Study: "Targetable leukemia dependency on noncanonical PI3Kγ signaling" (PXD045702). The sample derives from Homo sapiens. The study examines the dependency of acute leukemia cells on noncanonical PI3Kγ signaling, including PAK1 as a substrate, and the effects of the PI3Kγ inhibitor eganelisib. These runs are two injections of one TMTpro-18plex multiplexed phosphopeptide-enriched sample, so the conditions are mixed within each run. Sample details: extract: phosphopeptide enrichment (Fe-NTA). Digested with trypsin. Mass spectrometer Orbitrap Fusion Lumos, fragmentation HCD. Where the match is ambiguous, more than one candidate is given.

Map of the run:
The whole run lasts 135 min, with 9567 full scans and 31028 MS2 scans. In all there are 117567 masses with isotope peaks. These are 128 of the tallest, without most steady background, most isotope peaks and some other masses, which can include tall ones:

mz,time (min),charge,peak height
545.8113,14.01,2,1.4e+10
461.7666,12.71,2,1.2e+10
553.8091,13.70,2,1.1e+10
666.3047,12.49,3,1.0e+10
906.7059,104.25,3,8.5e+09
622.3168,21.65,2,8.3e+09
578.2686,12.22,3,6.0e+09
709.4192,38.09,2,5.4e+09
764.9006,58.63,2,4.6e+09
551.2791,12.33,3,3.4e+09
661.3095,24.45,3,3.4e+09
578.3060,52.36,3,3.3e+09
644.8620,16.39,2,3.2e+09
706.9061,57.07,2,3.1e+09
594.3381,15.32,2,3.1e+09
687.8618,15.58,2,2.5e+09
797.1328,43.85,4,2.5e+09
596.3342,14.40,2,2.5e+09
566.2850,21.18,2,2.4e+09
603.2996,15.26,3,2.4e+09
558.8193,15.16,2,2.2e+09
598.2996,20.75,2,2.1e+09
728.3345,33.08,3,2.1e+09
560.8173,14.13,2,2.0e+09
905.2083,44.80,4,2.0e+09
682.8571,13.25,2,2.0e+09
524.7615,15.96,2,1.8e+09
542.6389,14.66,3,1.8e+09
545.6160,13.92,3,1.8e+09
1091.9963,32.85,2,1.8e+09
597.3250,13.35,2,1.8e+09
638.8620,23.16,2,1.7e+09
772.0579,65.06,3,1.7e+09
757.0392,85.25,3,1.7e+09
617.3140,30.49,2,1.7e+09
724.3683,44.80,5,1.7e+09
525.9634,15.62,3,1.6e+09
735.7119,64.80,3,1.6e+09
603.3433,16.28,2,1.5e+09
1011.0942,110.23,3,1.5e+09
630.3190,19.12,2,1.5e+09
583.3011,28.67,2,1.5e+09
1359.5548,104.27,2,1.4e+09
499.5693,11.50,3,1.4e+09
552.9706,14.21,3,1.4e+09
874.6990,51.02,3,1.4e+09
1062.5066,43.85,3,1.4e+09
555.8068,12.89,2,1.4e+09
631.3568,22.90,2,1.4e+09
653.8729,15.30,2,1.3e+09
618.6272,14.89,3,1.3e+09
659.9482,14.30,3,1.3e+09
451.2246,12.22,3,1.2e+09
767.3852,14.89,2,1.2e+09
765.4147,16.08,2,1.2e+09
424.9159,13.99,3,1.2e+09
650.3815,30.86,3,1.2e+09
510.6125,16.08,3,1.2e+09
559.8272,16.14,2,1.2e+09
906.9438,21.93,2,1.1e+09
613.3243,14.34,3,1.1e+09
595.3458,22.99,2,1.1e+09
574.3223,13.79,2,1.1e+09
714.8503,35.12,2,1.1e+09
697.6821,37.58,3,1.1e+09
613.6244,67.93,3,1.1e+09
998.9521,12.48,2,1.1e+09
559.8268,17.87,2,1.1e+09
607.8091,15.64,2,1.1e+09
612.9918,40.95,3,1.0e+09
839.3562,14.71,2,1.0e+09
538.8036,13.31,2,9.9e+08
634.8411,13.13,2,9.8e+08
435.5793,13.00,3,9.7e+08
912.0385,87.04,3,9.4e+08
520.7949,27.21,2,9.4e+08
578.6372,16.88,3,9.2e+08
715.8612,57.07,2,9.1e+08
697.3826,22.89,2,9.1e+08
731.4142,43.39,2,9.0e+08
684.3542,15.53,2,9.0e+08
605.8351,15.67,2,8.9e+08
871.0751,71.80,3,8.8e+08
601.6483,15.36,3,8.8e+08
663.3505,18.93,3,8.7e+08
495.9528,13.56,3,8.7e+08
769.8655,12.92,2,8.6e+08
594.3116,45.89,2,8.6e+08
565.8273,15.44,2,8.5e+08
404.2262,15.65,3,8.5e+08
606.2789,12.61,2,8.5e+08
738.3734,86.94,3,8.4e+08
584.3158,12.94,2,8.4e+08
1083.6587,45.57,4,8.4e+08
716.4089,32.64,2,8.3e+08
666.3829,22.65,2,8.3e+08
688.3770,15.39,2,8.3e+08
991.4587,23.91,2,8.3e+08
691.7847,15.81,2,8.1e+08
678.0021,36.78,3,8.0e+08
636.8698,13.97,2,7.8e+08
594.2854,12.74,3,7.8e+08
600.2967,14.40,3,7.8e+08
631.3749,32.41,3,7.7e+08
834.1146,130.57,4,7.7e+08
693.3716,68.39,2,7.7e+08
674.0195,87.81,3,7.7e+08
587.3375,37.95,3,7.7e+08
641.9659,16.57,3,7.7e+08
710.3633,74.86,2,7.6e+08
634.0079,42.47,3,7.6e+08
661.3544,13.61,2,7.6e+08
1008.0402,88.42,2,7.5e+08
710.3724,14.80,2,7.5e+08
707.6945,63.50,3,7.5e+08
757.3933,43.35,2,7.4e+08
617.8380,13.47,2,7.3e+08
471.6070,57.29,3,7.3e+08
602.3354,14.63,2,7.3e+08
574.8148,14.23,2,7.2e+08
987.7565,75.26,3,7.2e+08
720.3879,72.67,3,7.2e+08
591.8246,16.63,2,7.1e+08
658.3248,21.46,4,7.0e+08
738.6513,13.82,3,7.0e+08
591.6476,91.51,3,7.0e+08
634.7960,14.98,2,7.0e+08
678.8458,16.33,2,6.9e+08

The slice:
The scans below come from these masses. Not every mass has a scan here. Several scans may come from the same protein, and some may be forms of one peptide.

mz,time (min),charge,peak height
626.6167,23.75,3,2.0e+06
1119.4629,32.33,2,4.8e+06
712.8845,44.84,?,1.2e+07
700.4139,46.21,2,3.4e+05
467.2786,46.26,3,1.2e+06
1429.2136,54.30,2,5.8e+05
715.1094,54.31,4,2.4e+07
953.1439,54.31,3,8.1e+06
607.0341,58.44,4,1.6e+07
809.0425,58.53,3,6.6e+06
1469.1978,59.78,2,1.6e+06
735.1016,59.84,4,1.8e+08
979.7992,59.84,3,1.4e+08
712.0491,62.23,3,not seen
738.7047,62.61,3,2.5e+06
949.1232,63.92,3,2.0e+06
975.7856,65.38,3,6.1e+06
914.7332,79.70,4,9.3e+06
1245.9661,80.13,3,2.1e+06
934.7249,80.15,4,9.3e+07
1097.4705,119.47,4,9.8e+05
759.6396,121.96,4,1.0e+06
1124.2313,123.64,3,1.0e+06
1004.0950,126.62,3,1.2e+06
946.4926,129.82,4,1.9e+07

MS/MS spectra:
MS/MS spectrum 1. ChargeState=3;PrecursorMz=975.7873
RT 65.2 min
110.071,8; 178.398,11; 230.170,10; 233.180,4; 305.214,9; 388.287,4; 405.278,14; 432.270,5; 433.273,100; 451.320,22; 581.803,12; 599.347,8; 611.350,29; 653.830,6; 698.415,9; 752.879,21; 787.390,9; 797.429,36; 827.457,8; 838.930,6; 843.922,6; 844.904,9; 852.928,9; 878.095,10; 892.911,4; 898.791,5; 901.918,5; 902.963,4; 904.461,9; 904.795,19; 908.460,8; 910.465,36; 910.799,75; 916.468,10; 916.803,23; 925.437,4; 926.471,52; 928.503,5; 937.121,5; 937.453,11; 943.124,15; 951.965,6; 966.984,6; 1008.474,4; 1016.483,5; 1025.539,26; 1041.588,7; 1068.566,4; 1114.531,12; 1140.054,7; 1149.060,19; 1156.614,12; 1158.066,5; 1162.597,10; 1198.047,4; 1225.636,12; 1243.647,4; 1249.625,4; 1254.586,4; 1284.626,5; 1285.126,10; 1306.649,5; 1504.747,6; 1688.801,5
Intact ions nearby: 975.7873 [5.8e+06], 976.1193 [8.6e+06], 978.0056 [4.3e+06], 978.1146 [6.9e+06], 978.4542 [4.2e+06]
Fragment ions:
y1 451.320
y2 611.350
y3 797.429
y4 926.471
y5 1025.539
y6 1162.597
y6^2 581.803
y7 1249.625
y8 1306.649
y8^2 653.830
y10 1504.747
y10^2 752.879
b1 433.273
b5 925.437
b8 1254.586
y4-18 908.460
y11-98^2 787.390
y12-98 1688.801
y12-98^2 844.904
y14-98^2 951.965
y15-98^2 1016.483
y18-98^2 1198.047
b3-98 599.347
b4-98 698.415
b5-98 827.457
b6-98 928.503
b6-18 1008.474
b7-98 1041.588
b8-98 1156.614
b14-98^2 901.918
a1 405.278
precursor-98^3 943.124
imm(H) 110.071
whole tag 305.214
Interpretation: [+304.2071]-QPS[+79.9663]VETLDS[+79.9663]PTGSHVEWC[+57.0215]K[+304.2071] - high
From: Phosphatidylinositol-3-phosphate phosphatase MTMR1 (MTMR1, Q13613)

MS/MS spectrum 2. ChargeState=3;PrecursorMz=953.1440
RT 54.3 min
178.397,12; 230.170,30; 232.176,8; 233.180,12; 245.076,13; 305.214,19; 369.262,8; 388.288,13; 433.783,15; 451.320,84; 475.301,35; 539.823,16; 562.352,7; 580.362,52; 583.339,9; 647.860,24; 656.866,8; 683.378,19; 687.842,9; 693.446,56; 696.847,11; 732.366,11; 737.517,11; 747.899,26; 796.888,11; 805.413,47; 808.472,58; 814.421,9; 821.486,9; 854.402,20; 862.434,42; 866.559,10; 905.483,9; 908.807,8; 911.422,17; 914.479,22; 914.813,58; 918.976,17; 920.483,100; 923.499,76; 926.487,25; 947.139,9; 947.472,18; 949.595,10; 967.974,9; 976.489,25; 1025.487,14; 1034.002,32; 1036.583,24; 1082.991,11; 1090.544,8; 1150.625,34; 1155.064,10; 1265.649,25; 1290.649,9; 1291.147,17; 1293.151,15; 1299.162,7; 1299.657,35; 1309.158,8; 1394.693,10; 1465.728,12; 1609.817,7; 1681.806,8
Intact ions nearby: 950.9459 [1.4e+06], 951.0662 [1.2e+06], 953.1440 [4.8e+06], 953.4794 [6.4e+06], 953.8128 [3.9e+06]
Fragment ions:
y1 451.320
y2 580.362
y3 693.446
y4 808.472
y5 923.499
y6 1036.583
y7 1150.625
y8 1265.649
y9 1394.693
y10 1465.728
y12 1681.806
b1 737.517
b1^2 369.262
b2 866.559
b2^2 433.783
b6^2 696.847
b7^2 732.366
b8^2 796.888
b9^2 854.402
b10^2 911.422
b12^2 1025.487
b13^2 1082.991
y2-18 562.352
y5-18 905.483
b3-98 949.595
b3-98^2 475.301
b4-98^2 539.823
b5-98^2 583.339
b6-98^2 647.860
b6-18^2 687.842
b7-98^2 683.378
b8-98^2 747.899
b9-98 1609.817
b9-98^2 805.413
b10-98^2 862.434
b11-98^2 918.976
b12-98^2 976.489
b13-98^2 1034.002
b14-98^2 1090.544
b15-98^2 1155.064
precursor-98^3 920.483
precursor-18^3 947.139
precursor-17^3 947.472
ED internal 245.076
whole tag 305.214
Interpretation: [+304.2071]-K[+304.2071]ET[+79.9663]ESEAEDNLDDLEK[+304.2071] - high
From: Serine/arginine repetitive matrix protein 1 (SRRM1, Q8IYB3)

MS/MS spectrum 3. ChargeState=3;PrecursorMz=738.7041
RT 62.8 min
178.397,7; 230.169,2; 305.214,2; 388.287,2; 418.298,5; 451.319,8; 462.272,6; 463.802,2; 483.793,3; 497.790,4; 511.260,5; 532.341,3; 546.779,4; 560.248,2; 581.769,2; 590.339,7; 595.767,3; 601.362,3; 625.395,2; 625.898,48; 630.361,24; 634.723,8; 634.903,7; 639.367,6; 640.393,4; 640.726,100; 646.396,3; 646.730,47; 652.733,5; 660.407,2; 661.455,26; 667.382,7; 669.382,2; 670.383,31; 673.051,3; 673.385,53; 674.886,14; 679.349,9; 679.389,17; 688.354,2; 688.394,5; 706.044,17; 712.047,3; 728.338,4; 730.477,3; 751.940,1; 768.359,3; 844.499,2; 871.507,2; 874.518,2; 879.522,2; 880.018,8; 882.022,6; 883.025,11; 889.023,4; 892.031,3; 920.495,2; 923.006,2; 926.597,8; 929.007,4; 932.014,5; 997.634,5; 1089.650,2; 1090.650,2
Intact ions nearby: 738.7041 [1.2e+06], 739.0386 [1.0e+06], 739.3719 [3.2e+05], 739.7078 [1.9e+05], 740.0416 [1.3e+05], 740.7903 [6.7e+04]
Fragment ions:
y1 451.319
y3 661.455
y9^2 674.886
b1 418.298
b2 532.341
b6^2 560.248
b7^2 595.767
y4-98 730.477
y6-98 926.597
y6-98^2 463.802
y7-98 997.634
y9-98^2 625.898
b3-98 601.362
b4-98 768.359
b6-98^2 511.260
b7-98^2 546.779
b10-98^2 728.338
precursor-98^3 706.044
whole tag 305.214
Interpretation: [+304.2071]-LNS[+79.9663]S[+79.9663]PRAPVS[+79.9663]PLK[+304.2071] - high
From: Ribosomal protein S6 kinase beta-2 (RPS6KB2, Q9UBS0)

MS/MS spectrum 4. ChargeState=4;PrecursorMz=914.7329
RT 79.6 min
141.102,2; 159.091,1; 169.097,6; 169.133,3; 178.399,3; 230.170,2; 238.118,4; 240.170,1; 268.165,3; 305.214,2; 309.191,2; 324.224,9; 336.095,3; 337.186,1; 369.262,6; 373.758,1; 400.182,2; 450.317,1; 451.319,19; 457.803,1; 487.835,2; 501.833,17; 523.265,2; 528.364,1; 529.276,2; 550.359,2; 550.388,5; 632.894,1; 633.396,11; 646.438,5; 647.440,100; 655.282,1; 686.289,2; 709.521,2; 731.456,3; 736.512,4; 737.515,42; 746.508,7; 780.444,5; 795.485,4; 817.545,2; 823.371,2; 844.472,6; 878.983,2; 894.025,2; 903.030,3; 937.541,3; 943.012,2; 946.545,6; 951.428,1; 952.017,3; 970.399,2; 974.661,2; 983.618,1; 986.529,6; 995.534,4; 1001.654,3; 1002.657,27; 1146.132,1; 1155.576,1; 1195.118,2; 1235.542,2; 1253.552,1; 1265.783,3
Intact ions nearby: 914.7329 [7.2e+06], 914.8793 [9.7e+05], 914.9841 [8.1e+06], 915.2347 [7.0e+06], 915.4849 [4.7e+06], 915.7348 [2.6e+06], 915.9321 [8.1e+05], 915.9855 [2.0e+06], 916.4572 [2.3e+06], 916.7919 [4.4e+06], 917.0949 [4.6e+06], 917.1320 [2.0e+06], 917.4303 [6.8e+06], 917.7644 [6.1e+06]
Fragment ions:
y1 451.319
y2 550.388
y3 647.440
y3^2 324.224
y4 746.508
y4^2 373.758
y5 817.545
y6^2 457.803
b1 737.515
b1^2 369.262
b4 1002.657
b4^2 501.833
b5^2 550.359
b9^2 780.444
b10^2 844.472
b12^2 952.017
b13^2 995.534
b17^2 1195.118
y7-98 983.618
b7-98 1265.783
b7-98^2 633.396
b9-98^2 731.456
b10-98^2 795.485
b11-18^2 878.983
b12-98^2 903.030
b12-18^2 943.012
b13-98^2 946.545
b13-18^2 986.529
b17-98^2 1146.132
a1 709.521
a4 974.661
PA-28 internal 141.102
PA internal 169.097
PAV internal 268.165
S[+79.9663]PA internal 336.095
SQSP internal 400.182
PPS[+79.9663]PVQ internal 686.289
imm(W) 159.091
whole tag 305.214
Interpretation: [+304.2071]-K[+304.2071]PPAPPS[+79.9663]PVQSQSPSTNWS[+79.9663]PAVPVK[+304.2071] - fairly high
From: Serine/arginine repetitive matrix protein 1 (SRRM1, Q8IYB3)

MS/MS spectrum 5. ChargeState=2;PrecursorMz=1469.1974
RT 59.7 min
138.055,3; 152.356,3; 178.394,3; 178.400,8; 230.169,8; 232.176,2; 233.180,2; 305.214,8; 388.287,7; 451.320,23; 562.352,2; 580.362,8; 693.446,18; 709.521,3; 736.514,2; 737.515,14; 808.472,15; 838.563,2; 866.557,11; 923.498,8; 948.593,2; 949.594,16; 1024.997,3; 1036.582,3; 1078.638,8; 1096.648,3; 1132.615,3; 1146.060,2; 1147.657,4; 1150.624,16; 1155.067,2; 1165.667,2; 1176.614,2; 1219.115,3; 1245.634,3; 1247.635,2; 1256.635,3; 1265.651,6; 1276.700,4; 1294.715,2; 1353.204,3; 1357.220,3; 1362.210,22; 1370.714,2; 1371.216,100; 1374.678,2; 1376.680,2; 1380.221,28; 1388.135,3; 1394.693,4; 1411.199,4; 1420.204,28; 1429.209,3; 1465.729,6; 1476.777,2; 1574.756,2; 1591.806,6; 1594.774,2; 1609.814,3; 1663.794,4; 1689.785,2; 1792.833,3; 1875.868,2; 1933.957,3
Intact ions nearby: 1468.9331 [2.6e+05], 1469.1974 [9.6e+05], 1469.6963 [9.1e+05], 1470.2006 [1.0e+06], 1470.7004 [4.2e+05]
Compared with scan 2, the neutral mass is about 79.97 Da heavier. The peaks in common include scan 2's y3, y4, y5, y6, y7, y8, y9 and y10.
Fragment ions:
y1 451.320
y2 580.362
y3 693.446
y4 808.472
y5 923.498
y6 1036.582
y7 1150.624
y8 1265.651
y9 1394.693
y10 1465.729
y11 1594.774
b1 737.515
b2 866.557
b4 1176.614
y2-18 562.352
y7-18 1132.615
y8-18 1247.635
y9-18 1376.680
y12-98 1663.794
y13-98 1792.833
b3-98 949.594
b4-98 1078.638
b5-98 1245.634
b6-98 1374.678
b8-98 1574.756
b9-98 1689.785
a1 709.521
a2 838.563
precursor-98^2 1420.204
whole tag 305.214
Interpretation: [+304.2071]-K[+304.2071]ET[+79.9663]ES[+79.9663]EAEDNLDDLEK[+304.2071] - high
From: Serine/arginine repetitive matrix protein 1 (SRRM1, Q8IYB3)

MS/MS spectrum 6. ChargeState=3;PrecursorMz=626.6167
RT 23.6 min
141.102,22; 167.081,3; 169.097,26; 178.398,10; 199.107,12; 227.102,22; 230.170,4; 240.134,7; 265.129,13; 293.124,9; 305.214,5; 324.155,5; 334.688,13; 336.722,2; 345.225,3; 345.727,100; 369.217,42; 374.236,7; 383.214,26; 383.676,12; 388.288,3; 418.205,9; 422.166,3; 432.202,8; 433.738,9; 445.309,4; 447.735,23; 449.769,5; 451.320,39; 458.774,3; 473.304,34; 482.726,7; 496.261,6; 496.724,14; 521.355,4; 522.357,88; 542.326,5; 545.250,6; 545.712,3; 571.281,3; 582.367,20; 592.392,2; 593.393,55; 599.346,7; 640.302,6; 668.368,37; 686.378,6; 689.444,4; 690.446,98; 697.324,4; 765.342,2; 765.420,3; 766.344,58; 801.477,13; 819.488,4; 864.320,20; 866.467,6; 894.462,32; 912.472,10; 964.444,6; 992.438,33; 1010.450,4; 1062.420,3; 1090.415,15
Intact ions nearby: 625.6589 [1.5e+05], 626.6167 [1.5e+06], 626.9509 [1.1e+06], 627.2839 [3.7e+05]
Fragment ions:
y1 451.320
y2 522.357
y3 593.393
y4 690.446
y4^2 345.727
y5 819.488
y6^2 458.774
b2 571.281
y5-18 801.477
y6-18^2 449.769
b2-98 473.304
b3-98 640.302
b4-98 697.324
b5-98 864.320
b7-98 1090.415
PA-28 internal 141.102
PA internal 169.097
PE-28 internal 199.107
PE internal 227.102
PAA internal 240.134
PEP internal 324.155
whole tag 305.214
Interpretation: [+304.2071]-S[+79.9663]VS[+79.9663]GS[+79.9663]PEPAAK[+304.2071] - high
From: Serine/arginine repetitive matrix protein 1 (SRRM1, Q8IYB3)

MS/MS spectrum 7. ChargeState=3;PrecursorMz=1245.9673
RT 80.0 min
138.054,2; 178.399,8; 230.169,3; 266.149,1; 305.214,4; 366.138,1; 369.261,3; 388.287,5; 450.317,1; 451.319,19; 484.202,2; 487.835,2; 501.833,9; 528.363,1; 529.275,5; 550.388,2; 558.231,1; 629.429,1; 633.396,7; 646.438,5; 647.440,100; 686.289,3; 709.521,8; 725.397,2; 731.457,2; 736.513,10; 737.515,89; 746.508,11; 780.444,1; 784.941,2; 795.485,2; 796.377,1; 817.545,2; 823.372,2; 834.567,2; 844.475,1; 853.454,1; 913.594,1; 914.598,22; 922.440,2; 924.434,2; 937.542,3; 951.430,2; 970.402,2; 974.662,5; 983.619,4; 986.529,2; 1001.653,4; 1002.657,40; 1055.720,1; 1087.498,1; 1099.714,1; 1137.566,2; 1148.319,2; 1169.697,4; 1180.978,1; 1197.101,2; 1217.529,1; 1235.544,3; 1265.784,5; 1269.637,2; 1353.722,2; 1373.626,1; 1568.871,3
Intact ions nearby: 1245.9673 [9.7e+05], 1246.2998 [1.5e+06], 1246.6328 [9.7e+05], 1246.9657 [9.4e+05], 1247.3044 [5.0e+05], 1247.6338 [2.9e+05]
Relative to scan 4, the neutral mass is about 79.98 Da heavier. Shared peaks include scan 4's b4^2, b9^2, b10^2, y1, y2, y3, y4 and y5.
Fragment ions:
y1 451.319
y2 550.388
y3 647.440
y4 746.508
y5 817.545
y6 914.598
b1 737.515
b1^2 369.261
b2 834.567
b4 1002.657
b4^2 501.833
b5 1099.714
b9^2 780.444
b10^2 844.475
y3-18 629.429
y7-98 983.619
y8-98 1169.697
y12-98 1568.871
y12-98^2 784.941
b7-98 1265.784
b7-98^2 633.396
b9-98^2 731.457
b10-98^2 795.485
b13-98^2 986.529
a1 709.521
a4 974.662
PPA internal 266.149
PPS[+79.9663]PV internal 558.231
PPS[+79.9663]PVQ internal 686.289
whole tag 305.214
Interpretation: [+304.2071]-K[+304.2071]PPAPPS[+79.9663]PVQSQS[+79.9663]PSTNWS[+79.9663]PAVPVK[+304.2071] - fairly high; [+304.2071]-K[+304.2071]PPAPPS[+79.9663]PVQS[+79.9663]QSPSTNWS[+79.9663]PAVPVK[+304.2071] - very low
The doubt is over which residue is modified.
From: Serine/arginine repetitive matrix protein 1 (SRRM1, Q8IYB3)

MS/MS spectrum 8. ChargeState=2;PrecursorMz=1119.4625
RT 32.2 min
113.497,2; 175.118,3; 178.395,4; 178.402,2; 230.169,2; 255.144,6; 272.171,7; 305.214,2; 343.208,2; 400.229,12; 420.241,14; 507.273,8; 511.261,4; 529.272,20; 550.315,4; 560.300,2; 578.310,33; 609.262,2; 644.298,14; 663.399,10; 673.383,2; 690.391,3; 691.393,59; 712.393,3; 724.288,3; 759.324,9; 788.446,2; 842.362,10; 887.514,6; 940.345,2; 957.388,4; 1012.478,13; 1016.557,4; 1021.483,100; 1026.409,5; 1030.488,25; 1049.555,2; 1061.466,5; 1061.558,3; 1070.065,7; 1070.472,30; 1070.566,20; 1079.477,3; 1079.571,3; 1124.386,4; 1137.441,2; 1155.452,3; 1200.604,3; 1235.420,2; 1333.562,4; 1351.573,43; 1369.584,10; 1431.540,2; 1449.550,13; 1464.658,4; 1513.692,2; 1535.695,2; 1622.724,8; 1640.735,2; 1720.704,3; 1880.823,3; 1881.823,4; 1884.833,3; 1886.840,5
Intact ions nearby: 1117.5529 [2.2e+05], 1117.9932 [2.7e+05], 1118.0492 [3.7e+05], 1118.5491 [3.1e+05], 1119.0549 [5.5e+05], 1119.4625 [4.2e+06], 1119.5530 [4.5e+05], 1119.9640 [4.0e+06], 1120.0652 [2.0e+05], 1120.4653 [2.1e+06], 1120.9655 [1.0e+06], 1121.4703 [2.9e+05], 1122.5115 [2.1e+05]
Fragment ions:
y1 175.118
y2 272.171
y3 343.208
y4 400.229
y5 529.272
y6 644.298
y7 759.324
y8 940.345
b1 420.241
b2 507.273
b3 578.310
b4 691.393
b5 788.446
b6 887.514
b7 1016.557
y2-17 255.144
y5-18 511.261
y8-98 842.362
y9-98 957.388
y10-98 1124.386
y13-98 1449.550
y16-98 1720.704
b3-18 560.300
b4-18 673.383
b9-98 1200.604
a3 550.315
a4 663.399
precursor-98^2 1070.472
whole tag 305.214
Interpretation: [+304.2071]-DSAIPVES[+79.9663]DT[+79.9663]DDEGAPR - high
From: 60S ribosomal export protein NMD3 (NMD3, Q96D46)

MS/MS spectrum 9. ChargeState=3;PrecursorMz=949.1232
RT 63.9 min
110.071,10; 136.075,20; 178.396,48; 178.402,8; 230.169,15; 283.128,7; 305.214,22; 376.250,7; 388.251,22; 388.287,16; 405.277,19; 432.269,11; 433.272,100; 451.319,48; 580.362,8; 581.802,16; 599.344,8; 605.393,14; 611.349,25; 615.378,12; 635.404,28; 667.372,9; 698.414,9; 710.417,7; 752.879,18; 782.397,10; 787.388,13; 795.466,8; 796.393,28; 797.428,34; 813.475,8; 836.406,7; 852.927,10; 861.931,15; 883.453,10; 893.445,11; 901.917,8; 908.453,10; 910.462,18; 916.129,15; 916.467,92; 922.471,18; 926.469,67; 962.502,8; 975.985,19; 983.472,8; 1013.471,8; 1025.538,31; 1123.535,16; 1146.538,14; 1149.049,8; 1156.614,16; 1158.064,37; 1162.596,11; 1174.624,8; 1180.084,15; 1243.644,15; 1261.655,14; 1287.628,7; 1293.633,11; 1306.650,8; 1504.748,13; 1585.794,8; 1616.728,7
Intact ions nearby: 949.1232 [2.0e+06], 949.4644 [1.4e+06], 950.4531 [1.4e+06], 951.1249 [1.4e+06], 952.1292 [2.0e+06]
Fragment ions:
y1 451.319
y2 611.349
y3 797.428
y4 926.469
y5 1025.538
y6 1162.596
y6^2 581.802
y8 1306.650
y10 1504.748
y10^2 752.879
b1 433.272
b4 796.393
y4-18 908.453
y11-18^2 787.388
y18-98^2 1158.064
b3-98 599.344
b4-98 698.414
b8-98 1156.614
b9-98 1243.644
b13-98 1585.794
b14-98^2 861.931
b14-18^2 901.917
b16-98^2 975.985
b18-98^2 1149.049
a1 405.277
precursor-98^3 916.467
imm(H) 110.071
whole tag 305.214
Interpretation: [+304.2071]-QPS[+79.9663]VETLDSPTGSHVEWC[+57.0215]K[+304.2071] - low; [+304.2071]-QPSVETLDS[+79.9663]PTGSHVEWC[+57.0215]K[+304.2071] - very low; [+304.2071]-QPSVET[+79.9663]LDSPTGSHVEWC[+57.0215]K[+304.2071] - very low
The doubt is over which residue is modified.
From: Phosphatidylinositol-3-phosphate phosphatase MTMR1 (MTMR1, Q13613)

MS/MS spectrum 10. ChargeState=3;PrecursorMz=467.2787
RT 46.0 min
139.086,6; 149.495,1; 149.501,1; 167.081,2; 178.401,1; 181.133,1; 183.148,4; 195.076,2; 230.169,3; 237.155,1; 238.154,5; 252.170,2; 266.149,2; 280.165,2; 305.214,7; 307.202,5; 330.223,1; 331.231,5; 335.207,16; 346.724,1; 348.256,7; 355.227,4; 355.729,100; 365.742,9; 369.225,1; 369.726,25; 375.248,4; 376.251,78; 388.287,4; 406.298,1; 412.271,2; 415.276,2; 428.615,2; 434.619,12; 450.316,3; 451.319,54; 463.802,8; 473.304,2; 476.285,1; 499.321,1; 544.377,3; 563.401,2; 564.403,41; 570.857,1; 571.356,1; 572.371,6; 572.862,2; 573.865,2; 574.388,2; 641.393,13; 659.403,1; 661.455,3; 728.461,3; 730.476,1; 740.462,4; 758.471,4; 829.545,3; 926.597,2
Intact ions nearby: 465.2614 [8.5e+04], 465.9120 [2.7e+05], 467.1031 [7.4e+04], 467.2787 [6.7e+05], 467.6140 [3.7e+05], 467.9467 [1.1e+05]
Fragment ions:
y1 451.319
y2 564.403
y3 661.455
y3^2 331.231
b1 376.251
b2 473.304
b3 572.371
y4-98 730.476
y4-98^2 365.742
y5-98 829.545
y5-98^2 415.276
y6-98 926.597
y6-98^2 463.802
b4-98 641.393
a1 348.256
a3 544.377
precursor-98^3 434.619
whole tag 305.214
Interpretation: [+304.2071]-APVS[+79.9663]PLK[+304.2071] - high
From: Ribosomal protein S6 kinase beta-2 (RPS6KB2, Q9UBS0)

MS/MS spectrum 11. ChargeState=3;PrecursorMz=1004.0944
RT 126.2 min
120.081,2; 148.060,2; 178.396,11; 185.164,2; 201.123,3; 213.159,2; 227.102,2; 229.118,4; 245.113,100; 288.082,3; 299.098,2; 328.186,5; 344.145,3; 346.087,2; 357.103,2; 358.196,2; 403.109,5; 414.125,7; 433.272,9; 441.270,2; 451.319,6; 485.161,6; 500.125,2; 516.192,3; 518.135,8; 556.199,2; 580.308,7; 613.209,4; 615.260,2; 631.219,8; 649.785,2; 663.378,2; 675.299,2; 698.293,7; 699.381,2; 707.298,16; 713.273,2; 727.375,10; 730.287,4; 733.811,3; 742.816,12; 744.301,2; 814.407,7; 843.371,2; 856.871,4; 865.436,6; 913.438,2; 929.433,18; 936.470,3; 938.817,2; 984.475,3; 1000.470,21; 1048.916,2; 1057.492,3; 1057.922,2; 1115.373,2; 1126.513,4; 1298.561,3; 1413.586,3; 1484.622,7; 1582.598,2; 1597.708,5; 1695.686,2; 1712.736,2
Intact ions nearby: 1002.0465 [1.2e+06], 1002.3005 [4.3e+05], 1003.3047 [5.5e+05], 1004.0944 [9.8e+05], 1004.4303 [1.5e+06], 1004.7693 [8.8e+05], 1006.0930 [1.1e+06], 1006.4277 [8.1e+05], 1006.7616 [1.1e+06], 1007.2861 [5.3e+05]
Fragment ions:
y1 148.060
y2 245.113
y3 358.196
b1 433.272
b2 580.308
b3 727.375
b4 814.407
b5 929.433
b6 1000.470
b7 1057.492
b12 1582.598
b13 1695.686
y2-18 227.102
b3-64 663.378
b5-64 865.436
b6-64 936.470
b8-98 1126.513
b10-98 1298.561
b11-98 1413.586
b12-98 1484.622
b13-98 1597.708
b14-98 1712.736
a3 699.381
LV-28 internal 185.164
LD-28 internal 201.123
LV internal 213.159
LD internal 229.118
GDD internal 288.082
DLV internal 328.186
DDL internal 344.145
DDD internal 346.087
DGDD internal 403.109
DLVI internal 441.270
imm(F) 120.081
Interpretation: [+304.2071]-QM[+15.9949]FSDAGS[+79.9663]GDDALDGDDDLVIDIPE - high
From: INO80 complex subunit E (INO80E, Q8NBZ0)

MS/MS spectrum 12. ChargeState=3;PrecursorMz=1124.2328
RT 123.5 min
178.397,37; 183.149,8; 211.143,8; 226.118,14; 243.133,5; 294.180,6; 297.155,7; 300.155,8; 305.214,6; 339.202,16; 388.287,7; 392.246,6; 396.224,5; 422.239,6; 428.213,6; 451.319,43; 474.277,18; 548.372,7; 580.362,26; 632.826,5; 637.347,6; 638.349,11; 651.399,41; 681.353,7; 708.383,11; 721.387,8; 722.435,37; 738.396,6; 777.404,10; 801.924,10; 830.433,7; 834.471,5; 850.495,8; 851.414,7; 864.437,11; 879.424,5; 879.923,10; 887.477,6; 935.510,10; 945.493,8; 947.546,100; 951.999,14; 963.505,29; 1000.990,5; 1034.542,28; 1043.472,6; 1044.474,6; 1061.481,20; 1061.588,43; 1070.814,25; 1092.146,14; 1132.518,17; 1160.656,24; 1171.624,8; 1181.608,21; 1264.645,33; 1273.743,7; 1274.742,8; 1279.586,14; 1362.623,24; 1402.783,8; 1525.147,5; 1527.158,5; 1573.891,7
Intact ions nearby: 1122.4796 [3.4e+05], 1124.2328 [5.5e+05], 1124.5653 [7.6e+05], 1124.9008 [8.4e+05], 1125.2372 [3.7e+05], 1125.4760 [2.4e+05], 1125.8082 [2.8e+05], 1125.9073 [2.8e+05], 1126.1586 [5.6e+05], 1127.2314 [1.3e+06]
Fragment ions:
y1 451.319
y2 580.362
y3 651.399
y4 722.435
y5 850.495
y6 947.546
y6^2 474.277
y7 1061.588
y8 1160.656
y9 1273.743
y10 1402.783
b1 392.246
b4 637.347
b5 708.383
b8 1061.481
b9 1132.518
b10 1279.586
b6-98 777.404
b7-98 864.437
b8-98 963.505
b8-18 1043.472
b9-98 1034.542
b10-98 1181.608
b11-98 1362.623
PL-28 internal 183.149
PL internal 211.143
PQ internal 226.118
LE internal 243.133
PQA internal 297.155
GLE internal 300.155
PLQ internal 339.202
PLQG internal 396.224
QGLE internal 428.213
PLQGLE internal 638.349
whole tag 305.214
b8-18+i 1044.474
y9+i 1274.742
Interpretation: [+304.2071]-SSGTAS[+79.9663]SVAFT[+79.9663]PLQGLEIVNPQAAEK[+304.2071] - fairly high; [+304.2071]-SSGTASS[+79.9663]VAFT[+79.9663]PLQGLEIVNPQAAEK[+304.2071] - very low
The doubt is over which residue is modified.
From: U4/U6 small nuclear ribonucleoprotein Prp31 (PRPF31, Q8WWY3)

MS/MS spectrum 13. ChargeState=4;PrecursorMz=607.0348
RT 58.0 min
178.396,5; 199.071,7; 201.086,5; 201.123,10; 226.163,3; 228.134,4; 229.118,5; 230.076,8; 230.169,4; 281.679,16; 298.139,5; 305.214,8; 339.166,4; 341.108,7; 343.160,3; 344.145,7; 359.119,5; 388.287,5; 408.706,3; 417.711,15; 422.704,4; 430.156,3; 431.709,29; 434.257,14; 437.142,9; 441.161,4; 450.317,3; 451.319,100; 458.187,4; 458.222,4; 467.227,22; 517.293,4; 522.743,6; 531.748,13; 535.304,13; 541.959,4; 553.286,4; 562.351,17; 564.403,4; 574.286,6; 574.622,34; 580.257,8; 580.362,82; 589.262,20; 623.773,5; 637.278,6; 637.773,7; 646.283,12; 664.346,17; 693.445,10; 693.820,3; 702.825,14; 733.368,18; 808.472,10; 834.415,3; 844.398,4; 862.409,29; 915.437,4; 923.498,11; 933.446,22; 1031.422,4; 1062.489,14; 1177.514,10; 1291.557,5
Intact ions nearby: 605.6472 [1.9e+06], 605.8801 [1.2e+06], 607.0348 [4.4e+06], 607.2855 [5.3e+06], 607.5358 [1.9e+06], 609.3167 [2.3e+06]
Compared with scan 2, the neutral mass is about 432.30 Da lighter. Recurring here: that scan's y1, y2, y3, y4 and y5. Shifted by that mass: scan 2's b2 to 434.257 (b1 here).
Fragment ions:
y1 451.319
y1^2 226.163
y2 580.362
y3 693.445
y4 808.472
y5 923.498
y10^2 733.368
b1 434.257
b2 535.304
b3 664.346
b6 1031.422
y2-18 562.351
y2-18^2 281.679
b2-18 517.293
b5-98 862.409
b6-98 933.446
b7-98 1062.489
b8-98 1177.514
b9-98 1291.557
EA internal 201.086
LD-28 internal 201.123
NL internal 228.134
LD internal 229.118
DN internal 230.076
EDN-18 internal 341.108
DNL internal 343.160
LDD internal 344.145
EDN internal 359.119
AEDN internal 430.156
DNLD internal 458.187
whole tag 305.214
Interpretation: [+304.2071]-ETES[+79.9663]EAEDNLDDLEK[+304.2071] - high
From: Serine/arginine repetitive matrix protein 1 (SRRM1, Q8IYB3)

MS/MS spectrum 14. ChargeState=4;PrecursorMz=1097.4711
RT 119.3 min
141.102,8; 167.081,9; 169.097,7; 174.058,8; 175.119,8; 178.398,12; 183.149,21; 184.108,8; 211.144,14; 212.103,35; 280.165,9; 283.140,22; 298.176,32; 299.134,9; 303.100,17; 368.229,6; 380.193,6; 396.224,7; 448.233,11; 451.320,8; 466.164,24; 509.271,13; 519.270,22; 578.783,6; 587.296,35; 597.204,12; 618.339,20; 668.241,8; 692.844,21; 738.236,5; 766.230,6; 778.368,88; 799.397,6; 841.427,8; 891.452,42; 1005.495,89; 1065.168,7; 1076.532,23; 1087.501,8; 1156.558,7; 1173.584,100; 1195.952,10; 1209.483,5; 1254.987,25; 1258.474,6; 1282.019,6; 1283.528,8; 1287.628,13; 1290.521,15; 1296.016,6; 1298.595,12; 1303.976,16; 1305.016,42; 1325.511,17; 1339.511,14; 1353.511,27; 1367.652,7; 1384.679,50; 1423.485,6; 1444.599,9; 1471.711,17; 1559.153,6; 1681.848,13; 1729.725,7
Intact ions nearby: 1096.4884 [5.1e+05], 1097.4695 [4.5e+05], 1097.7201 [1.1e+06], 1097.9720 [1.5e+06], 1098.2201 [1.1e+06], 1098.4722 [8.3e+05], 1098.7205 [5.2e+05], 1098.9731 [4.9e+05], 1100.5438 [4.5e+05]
Fragment ions:
y1 175.119
y3 448.233
y4 519.270
y5 618.339
y6 778.368
y7 891.452
y8 1005.495
y9 1076.532
y10 1173.584
y10^2 587.296
y11 1287.628
y12 1384.679
y12^2 692.844
y13 1471.711
y15 1681.848
y15^2 841.427
b1 174.058
b2 303.100
b3 466.164
b4 597.204
b5 668.241
b11 1423.485
b21^2 1303.976
b22^2 1353.511
y10-17 1156.558
y10-17^2 578.783
y12-17 1367.652
b11-98 1325.511
b15-98 1729.725
b21-98^2 1254.987
PA-28 internal 141.102
PA internal 169.097
PI-28 internal 183.149
PN-28 internal 184.108
PI internal 211.144
PN internal 212.103
PIS-18 internal 280.165
NPA internal 283.140
PIS internal 298.176
SPN internal 299.134
PNPA internal 380.193
PANI internal 396.224
PISPN internal 509.271
Interpretation: [+42.0106]-MEYMAESTDRS[+79.9663]PGHILC[+57.0215]C[+57.0215]EC[+57.0215]GVPISPNPANIC[+57.0215]VAC[+57.0215]LR - low; [+42.0106]-MEYMAES[+79.9663]TDRSPGHILC[+57.0215]C[+57.0215]EC[+57.0215]GVPISPNPANIC[+57.0215]VAC[+57.0215]LR - very low; [+42.0106]-MEYMAEST[+79.9663]DRSPGHILC[+57.0215]C[+57.0215]EC[+57.0215]GVPISPNPANIC[+57.0215]VAC[+57.0215]LR - very low
The doubt is over which residue is modified.
From: 60S ribosomal export protein NMD3 (NMD3, Q96D46)

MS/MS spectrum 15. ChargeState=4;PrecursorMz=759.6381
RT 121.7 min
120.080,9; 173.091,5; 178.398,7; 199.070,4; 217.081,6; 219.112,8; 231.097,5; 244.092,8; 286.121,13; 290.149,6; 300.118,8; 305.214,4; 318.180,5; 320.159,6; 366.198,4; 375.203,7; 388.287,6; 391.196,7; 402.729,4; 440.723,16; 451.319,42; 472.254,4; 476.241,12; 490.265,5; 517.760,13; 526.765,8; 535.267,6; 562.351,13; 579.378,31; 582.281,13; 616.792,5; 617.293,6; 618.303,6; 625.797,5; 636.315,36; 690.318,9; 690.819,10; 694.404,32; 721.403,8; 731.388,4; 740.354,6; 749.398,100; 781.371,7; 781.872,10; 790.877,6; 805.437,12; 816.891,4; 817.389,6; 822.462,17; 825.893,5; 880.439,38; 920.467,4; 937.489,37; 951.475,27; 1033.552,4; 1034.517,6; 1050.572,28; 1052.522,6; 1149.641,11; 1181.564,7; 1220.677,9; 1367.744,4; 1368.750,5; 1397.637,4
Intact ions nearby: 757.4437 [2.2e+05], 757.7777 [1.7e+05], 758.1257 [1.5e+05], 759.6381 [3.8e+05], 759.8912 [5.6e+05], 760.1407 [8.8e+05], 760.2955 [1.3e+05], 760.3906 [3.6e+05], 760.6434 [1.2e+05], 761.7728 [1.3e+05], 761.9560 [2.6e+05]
Fragment ions:
y1 451.319
y2 579.378
y3 694.404
y4 822.462
y5 937.489
y6 1050.572
y7 1149.641
y8 1220.677
y9 1367.744
b2 535.267
b3 636.315
b4 749.398
b5 880.439
b6 951.475
b7 1052.522
b8 1181.564
b10 1397.637
y2-17 562.351
y4-17 805.437
y4-18^2 402.729
y5-17 920.467
y6-17 1033.552
b3-18 618.303
b4-18 731.388
b7-18 1034.517
a4 721.403
AT internal 173.091
DT-18 internal 199.070
DT internal 217.081
AF internal 219.112
TE internal 231.097
DQ internal 244.092
AFA internal 290.149
FAV internal 318.180
TAF internal 320.159
TAFA internal 391.196
imm(F) 120.080
whole tag 305.214
y9+i 1368.750
Interpretation: [+304.2071]-DDTIMATESEVTAFAVLDQDQK[+304.2071] - high
From: Adenosine kinase (ADK, P55263)

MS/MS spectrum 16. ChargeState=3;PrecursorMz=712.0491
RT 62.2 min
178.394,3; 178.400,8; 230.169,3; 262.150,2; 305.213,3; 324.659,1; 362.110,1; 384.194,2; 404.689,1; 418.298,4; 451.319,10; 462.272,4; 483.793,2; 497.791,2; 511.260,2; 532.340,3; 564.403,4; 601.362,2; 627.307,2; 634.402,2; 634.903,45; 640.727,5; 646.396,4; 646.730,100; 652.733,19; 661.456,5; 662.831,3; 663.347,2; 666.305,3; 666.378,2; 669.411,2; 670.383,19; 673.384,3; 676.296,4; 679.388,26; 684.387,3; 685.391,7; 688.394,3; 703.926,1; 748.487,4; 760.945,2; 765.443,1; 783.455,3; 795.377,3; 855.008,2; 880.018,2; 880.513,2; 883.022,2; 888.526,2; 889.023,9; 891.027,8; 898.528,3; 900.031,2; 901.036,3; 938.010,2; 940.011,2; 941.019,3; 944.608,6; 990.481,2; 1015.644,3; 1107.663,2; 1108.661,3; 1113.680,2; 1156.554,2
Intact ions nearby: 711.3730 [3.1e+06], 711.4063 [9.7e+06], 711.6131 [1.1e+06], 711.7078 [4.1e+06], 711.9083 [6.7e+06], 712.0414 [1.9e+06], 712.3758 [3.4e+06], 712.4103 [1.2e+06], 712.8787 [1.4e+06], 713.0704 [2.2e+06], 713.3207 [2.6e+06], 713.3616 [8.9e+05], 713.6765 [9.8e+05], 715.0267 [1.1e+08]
Relative to scan 3, the neutral mass is about 79.97 Da lighter. The peaks in common include scan 3's b1, b2, y1 and y3. Shifted by that mass, divided by the ion's charge: that scan's y9^2 to 634.903.
Fragment ions:
y1 451.319
y2 564.403
y3 661.456
y4 748.487
y6 944.608
y7 1015.644
y9^2 634.903
b1 418.298
b2 532.340
y10-98^2 669.411
b3-98 601.362
b6-98^2 511.260
precursor-98^3 679.388
whole tag 305.213
Interpretation: [+304.2071]-LNS[+79.9663]S[+79.9663]PRAPVSPLK[+304.2071] - high
From: Ribosomal protein S6 kinase beta-2 (RPS6KB2, Q9UBS0)

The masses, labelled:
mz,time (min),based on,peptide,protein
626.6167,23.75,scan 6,[+304.2071]-S[+79.9663]VS[+79.9663]GS[+79.9663]PEPAAK[+304.2071],SRRM1
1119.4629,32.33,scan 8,[+304.2071]-DSAIPVES[+79.9663]DT[+79.9663]DDEGAPR,NMD3
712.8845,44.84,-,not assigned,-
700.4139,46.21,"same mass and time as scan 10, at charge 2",[+304.2071]-APVS[+79.9663]PLK[+304.2071],RPS6KB2
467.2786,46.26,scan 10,[+304.2071]-APVS[+79.9663]PLK[+304.2071],RPS6KB2
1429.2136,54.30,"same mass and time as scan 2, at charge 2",[+304.2071]-K[+304.2071]ET[+79.9663]ESEAEDNLDDLEK[+304.2071],SRRM1
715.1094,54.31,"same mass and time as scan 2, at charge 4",[+304.2071]-K[+304.2071]ET[+79.9663]ESEAEDNLDDLEK[+304.2071],SRRM1
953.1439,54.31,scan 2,[+304.2071]-K[+304.2071]ET[+79.9663]ESEAEDNLDDLEK[+304.2071],SRRM1
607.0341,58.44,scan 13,[+304.2071]-ETES[+79.9663]EAEDNLDDLEK[+304.2071],SRRM1
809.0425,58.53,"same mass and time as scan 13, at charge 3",[+304.2071]-ETES[+79.9663]EAEDNLDDLEK[+304.2071],SRRM1
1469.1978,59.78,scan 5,[+304.2071]-K[+304.2071]ET[+79.9663]ES[+79.9663]EAEDNLDDLEK[+304.2071],SRRM1
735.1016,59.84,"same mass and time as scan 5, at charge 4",[+304.2071]-K[+304.2071]ET[+79.9663]ES[+79.9663]EAEDNLDDLEK[+304.2071],SRRM1
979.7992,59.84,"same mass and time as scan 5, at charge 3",[+304.2071]-K[+304.2071]ET[+79.9663]ES[+79.9663]EAEDNLDDLEK[+304.2071],SRRM1
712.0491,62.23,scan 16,[+304.2071]-LNS[+79.9663]S[+79.9663]PRAPVSPLK[+304.2071],RPS6KB2
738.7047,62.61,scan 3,[+304.2071]-LNS[+79.9663]S[+79.9663]PRAPVS[+79.9663]PLK[+304.2071],RPS6KB2
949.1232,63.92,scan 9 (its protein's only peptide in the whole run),[+304.2071]-QPS[+79.9663]VETLDSPTGSHVEWC[+57.0215]K[+304.2071] (site uncertain),MTMR1 (rests on one peptide)
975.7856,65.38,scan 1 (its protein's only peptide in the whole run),[+304.2071]-QPS[+79.9663]VETLDS[+79.9663]PTGSHVEWC[+57.0215]K[+304.2071],MTMR1 (rests on one peptide)
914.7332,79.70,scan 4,[+304.2071]-K[+304.2071]PPAPPS[+79.9663]PVQSQSPSTNWS[+79.9663]PAVPVK[+304.2071],SRRM1
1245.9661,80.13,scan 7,[+304.2071]-K[+304.2071]PPAPPS[+79.9663]PVQSQS[+79.9663]PSTNWS[+79.9663]PAVPVK[+304.2071] (site uncertain),SRRM1
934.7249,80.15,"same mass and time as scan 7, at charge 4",[+304.2071]-K[+304.2071]PPAPPS[+79.9663]PVQSQS[+79.9663]PSTNWS[+79.9663]PAVPVK[+304.2071] (site uncertain),SRRM1
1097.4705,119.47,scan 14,[+42.0106]-MEYMAESTDRS[+79.9663]PGHILC[+57.0215]C[+57.0215]EC[+57.0215]GVPISPNPANIC[+57.0215]VAC[+57.0215]LR (site uncertain),NMD3
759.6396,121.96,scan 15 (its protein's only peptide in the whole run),[+304.2071]-DDTIMATESEVTAFAVLDQDQK[+304.2071],ADK (rests on one peptide)
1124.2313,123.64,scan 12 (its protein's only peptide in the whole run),[+304.2071]-SSGTAS[+79.9663]SVAFT[+79.9663]PLQGLEIVNPQAAEK[+304.2071] (site uncertain),PRPF31 (rests on one peptide)
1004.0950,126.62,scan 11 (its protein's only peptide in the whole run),[+304.2071]-QM[+15.9949]FSDAGS[+79.9663]GDDALDGDDDLVIDIPE,INO80E (rests on one peptide)
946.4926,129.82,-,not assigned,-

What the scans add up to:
- Scans 2, 4, 5, 6, 7 and 13: 4 peptides of Serine/arginine repetitive matrix protein 1 (SRRM1, Q8IYB3). These scans cover residues 752-787 and 870-885 of its 904 residues.
- Scans 3, 10 and 16: 2 peptides of Ribosomal protein S6 kinase beta-2 (RPS6KB2, Q9UBS0). These scans cover residues 414-426 of its 482 residues.
- Scans 8 and 14: 2 peptides of 60S ribosomal export protein NMD3 (NMD3, Q96D46). These scans cover residues 1-37 and 461-477 of its 503 residues.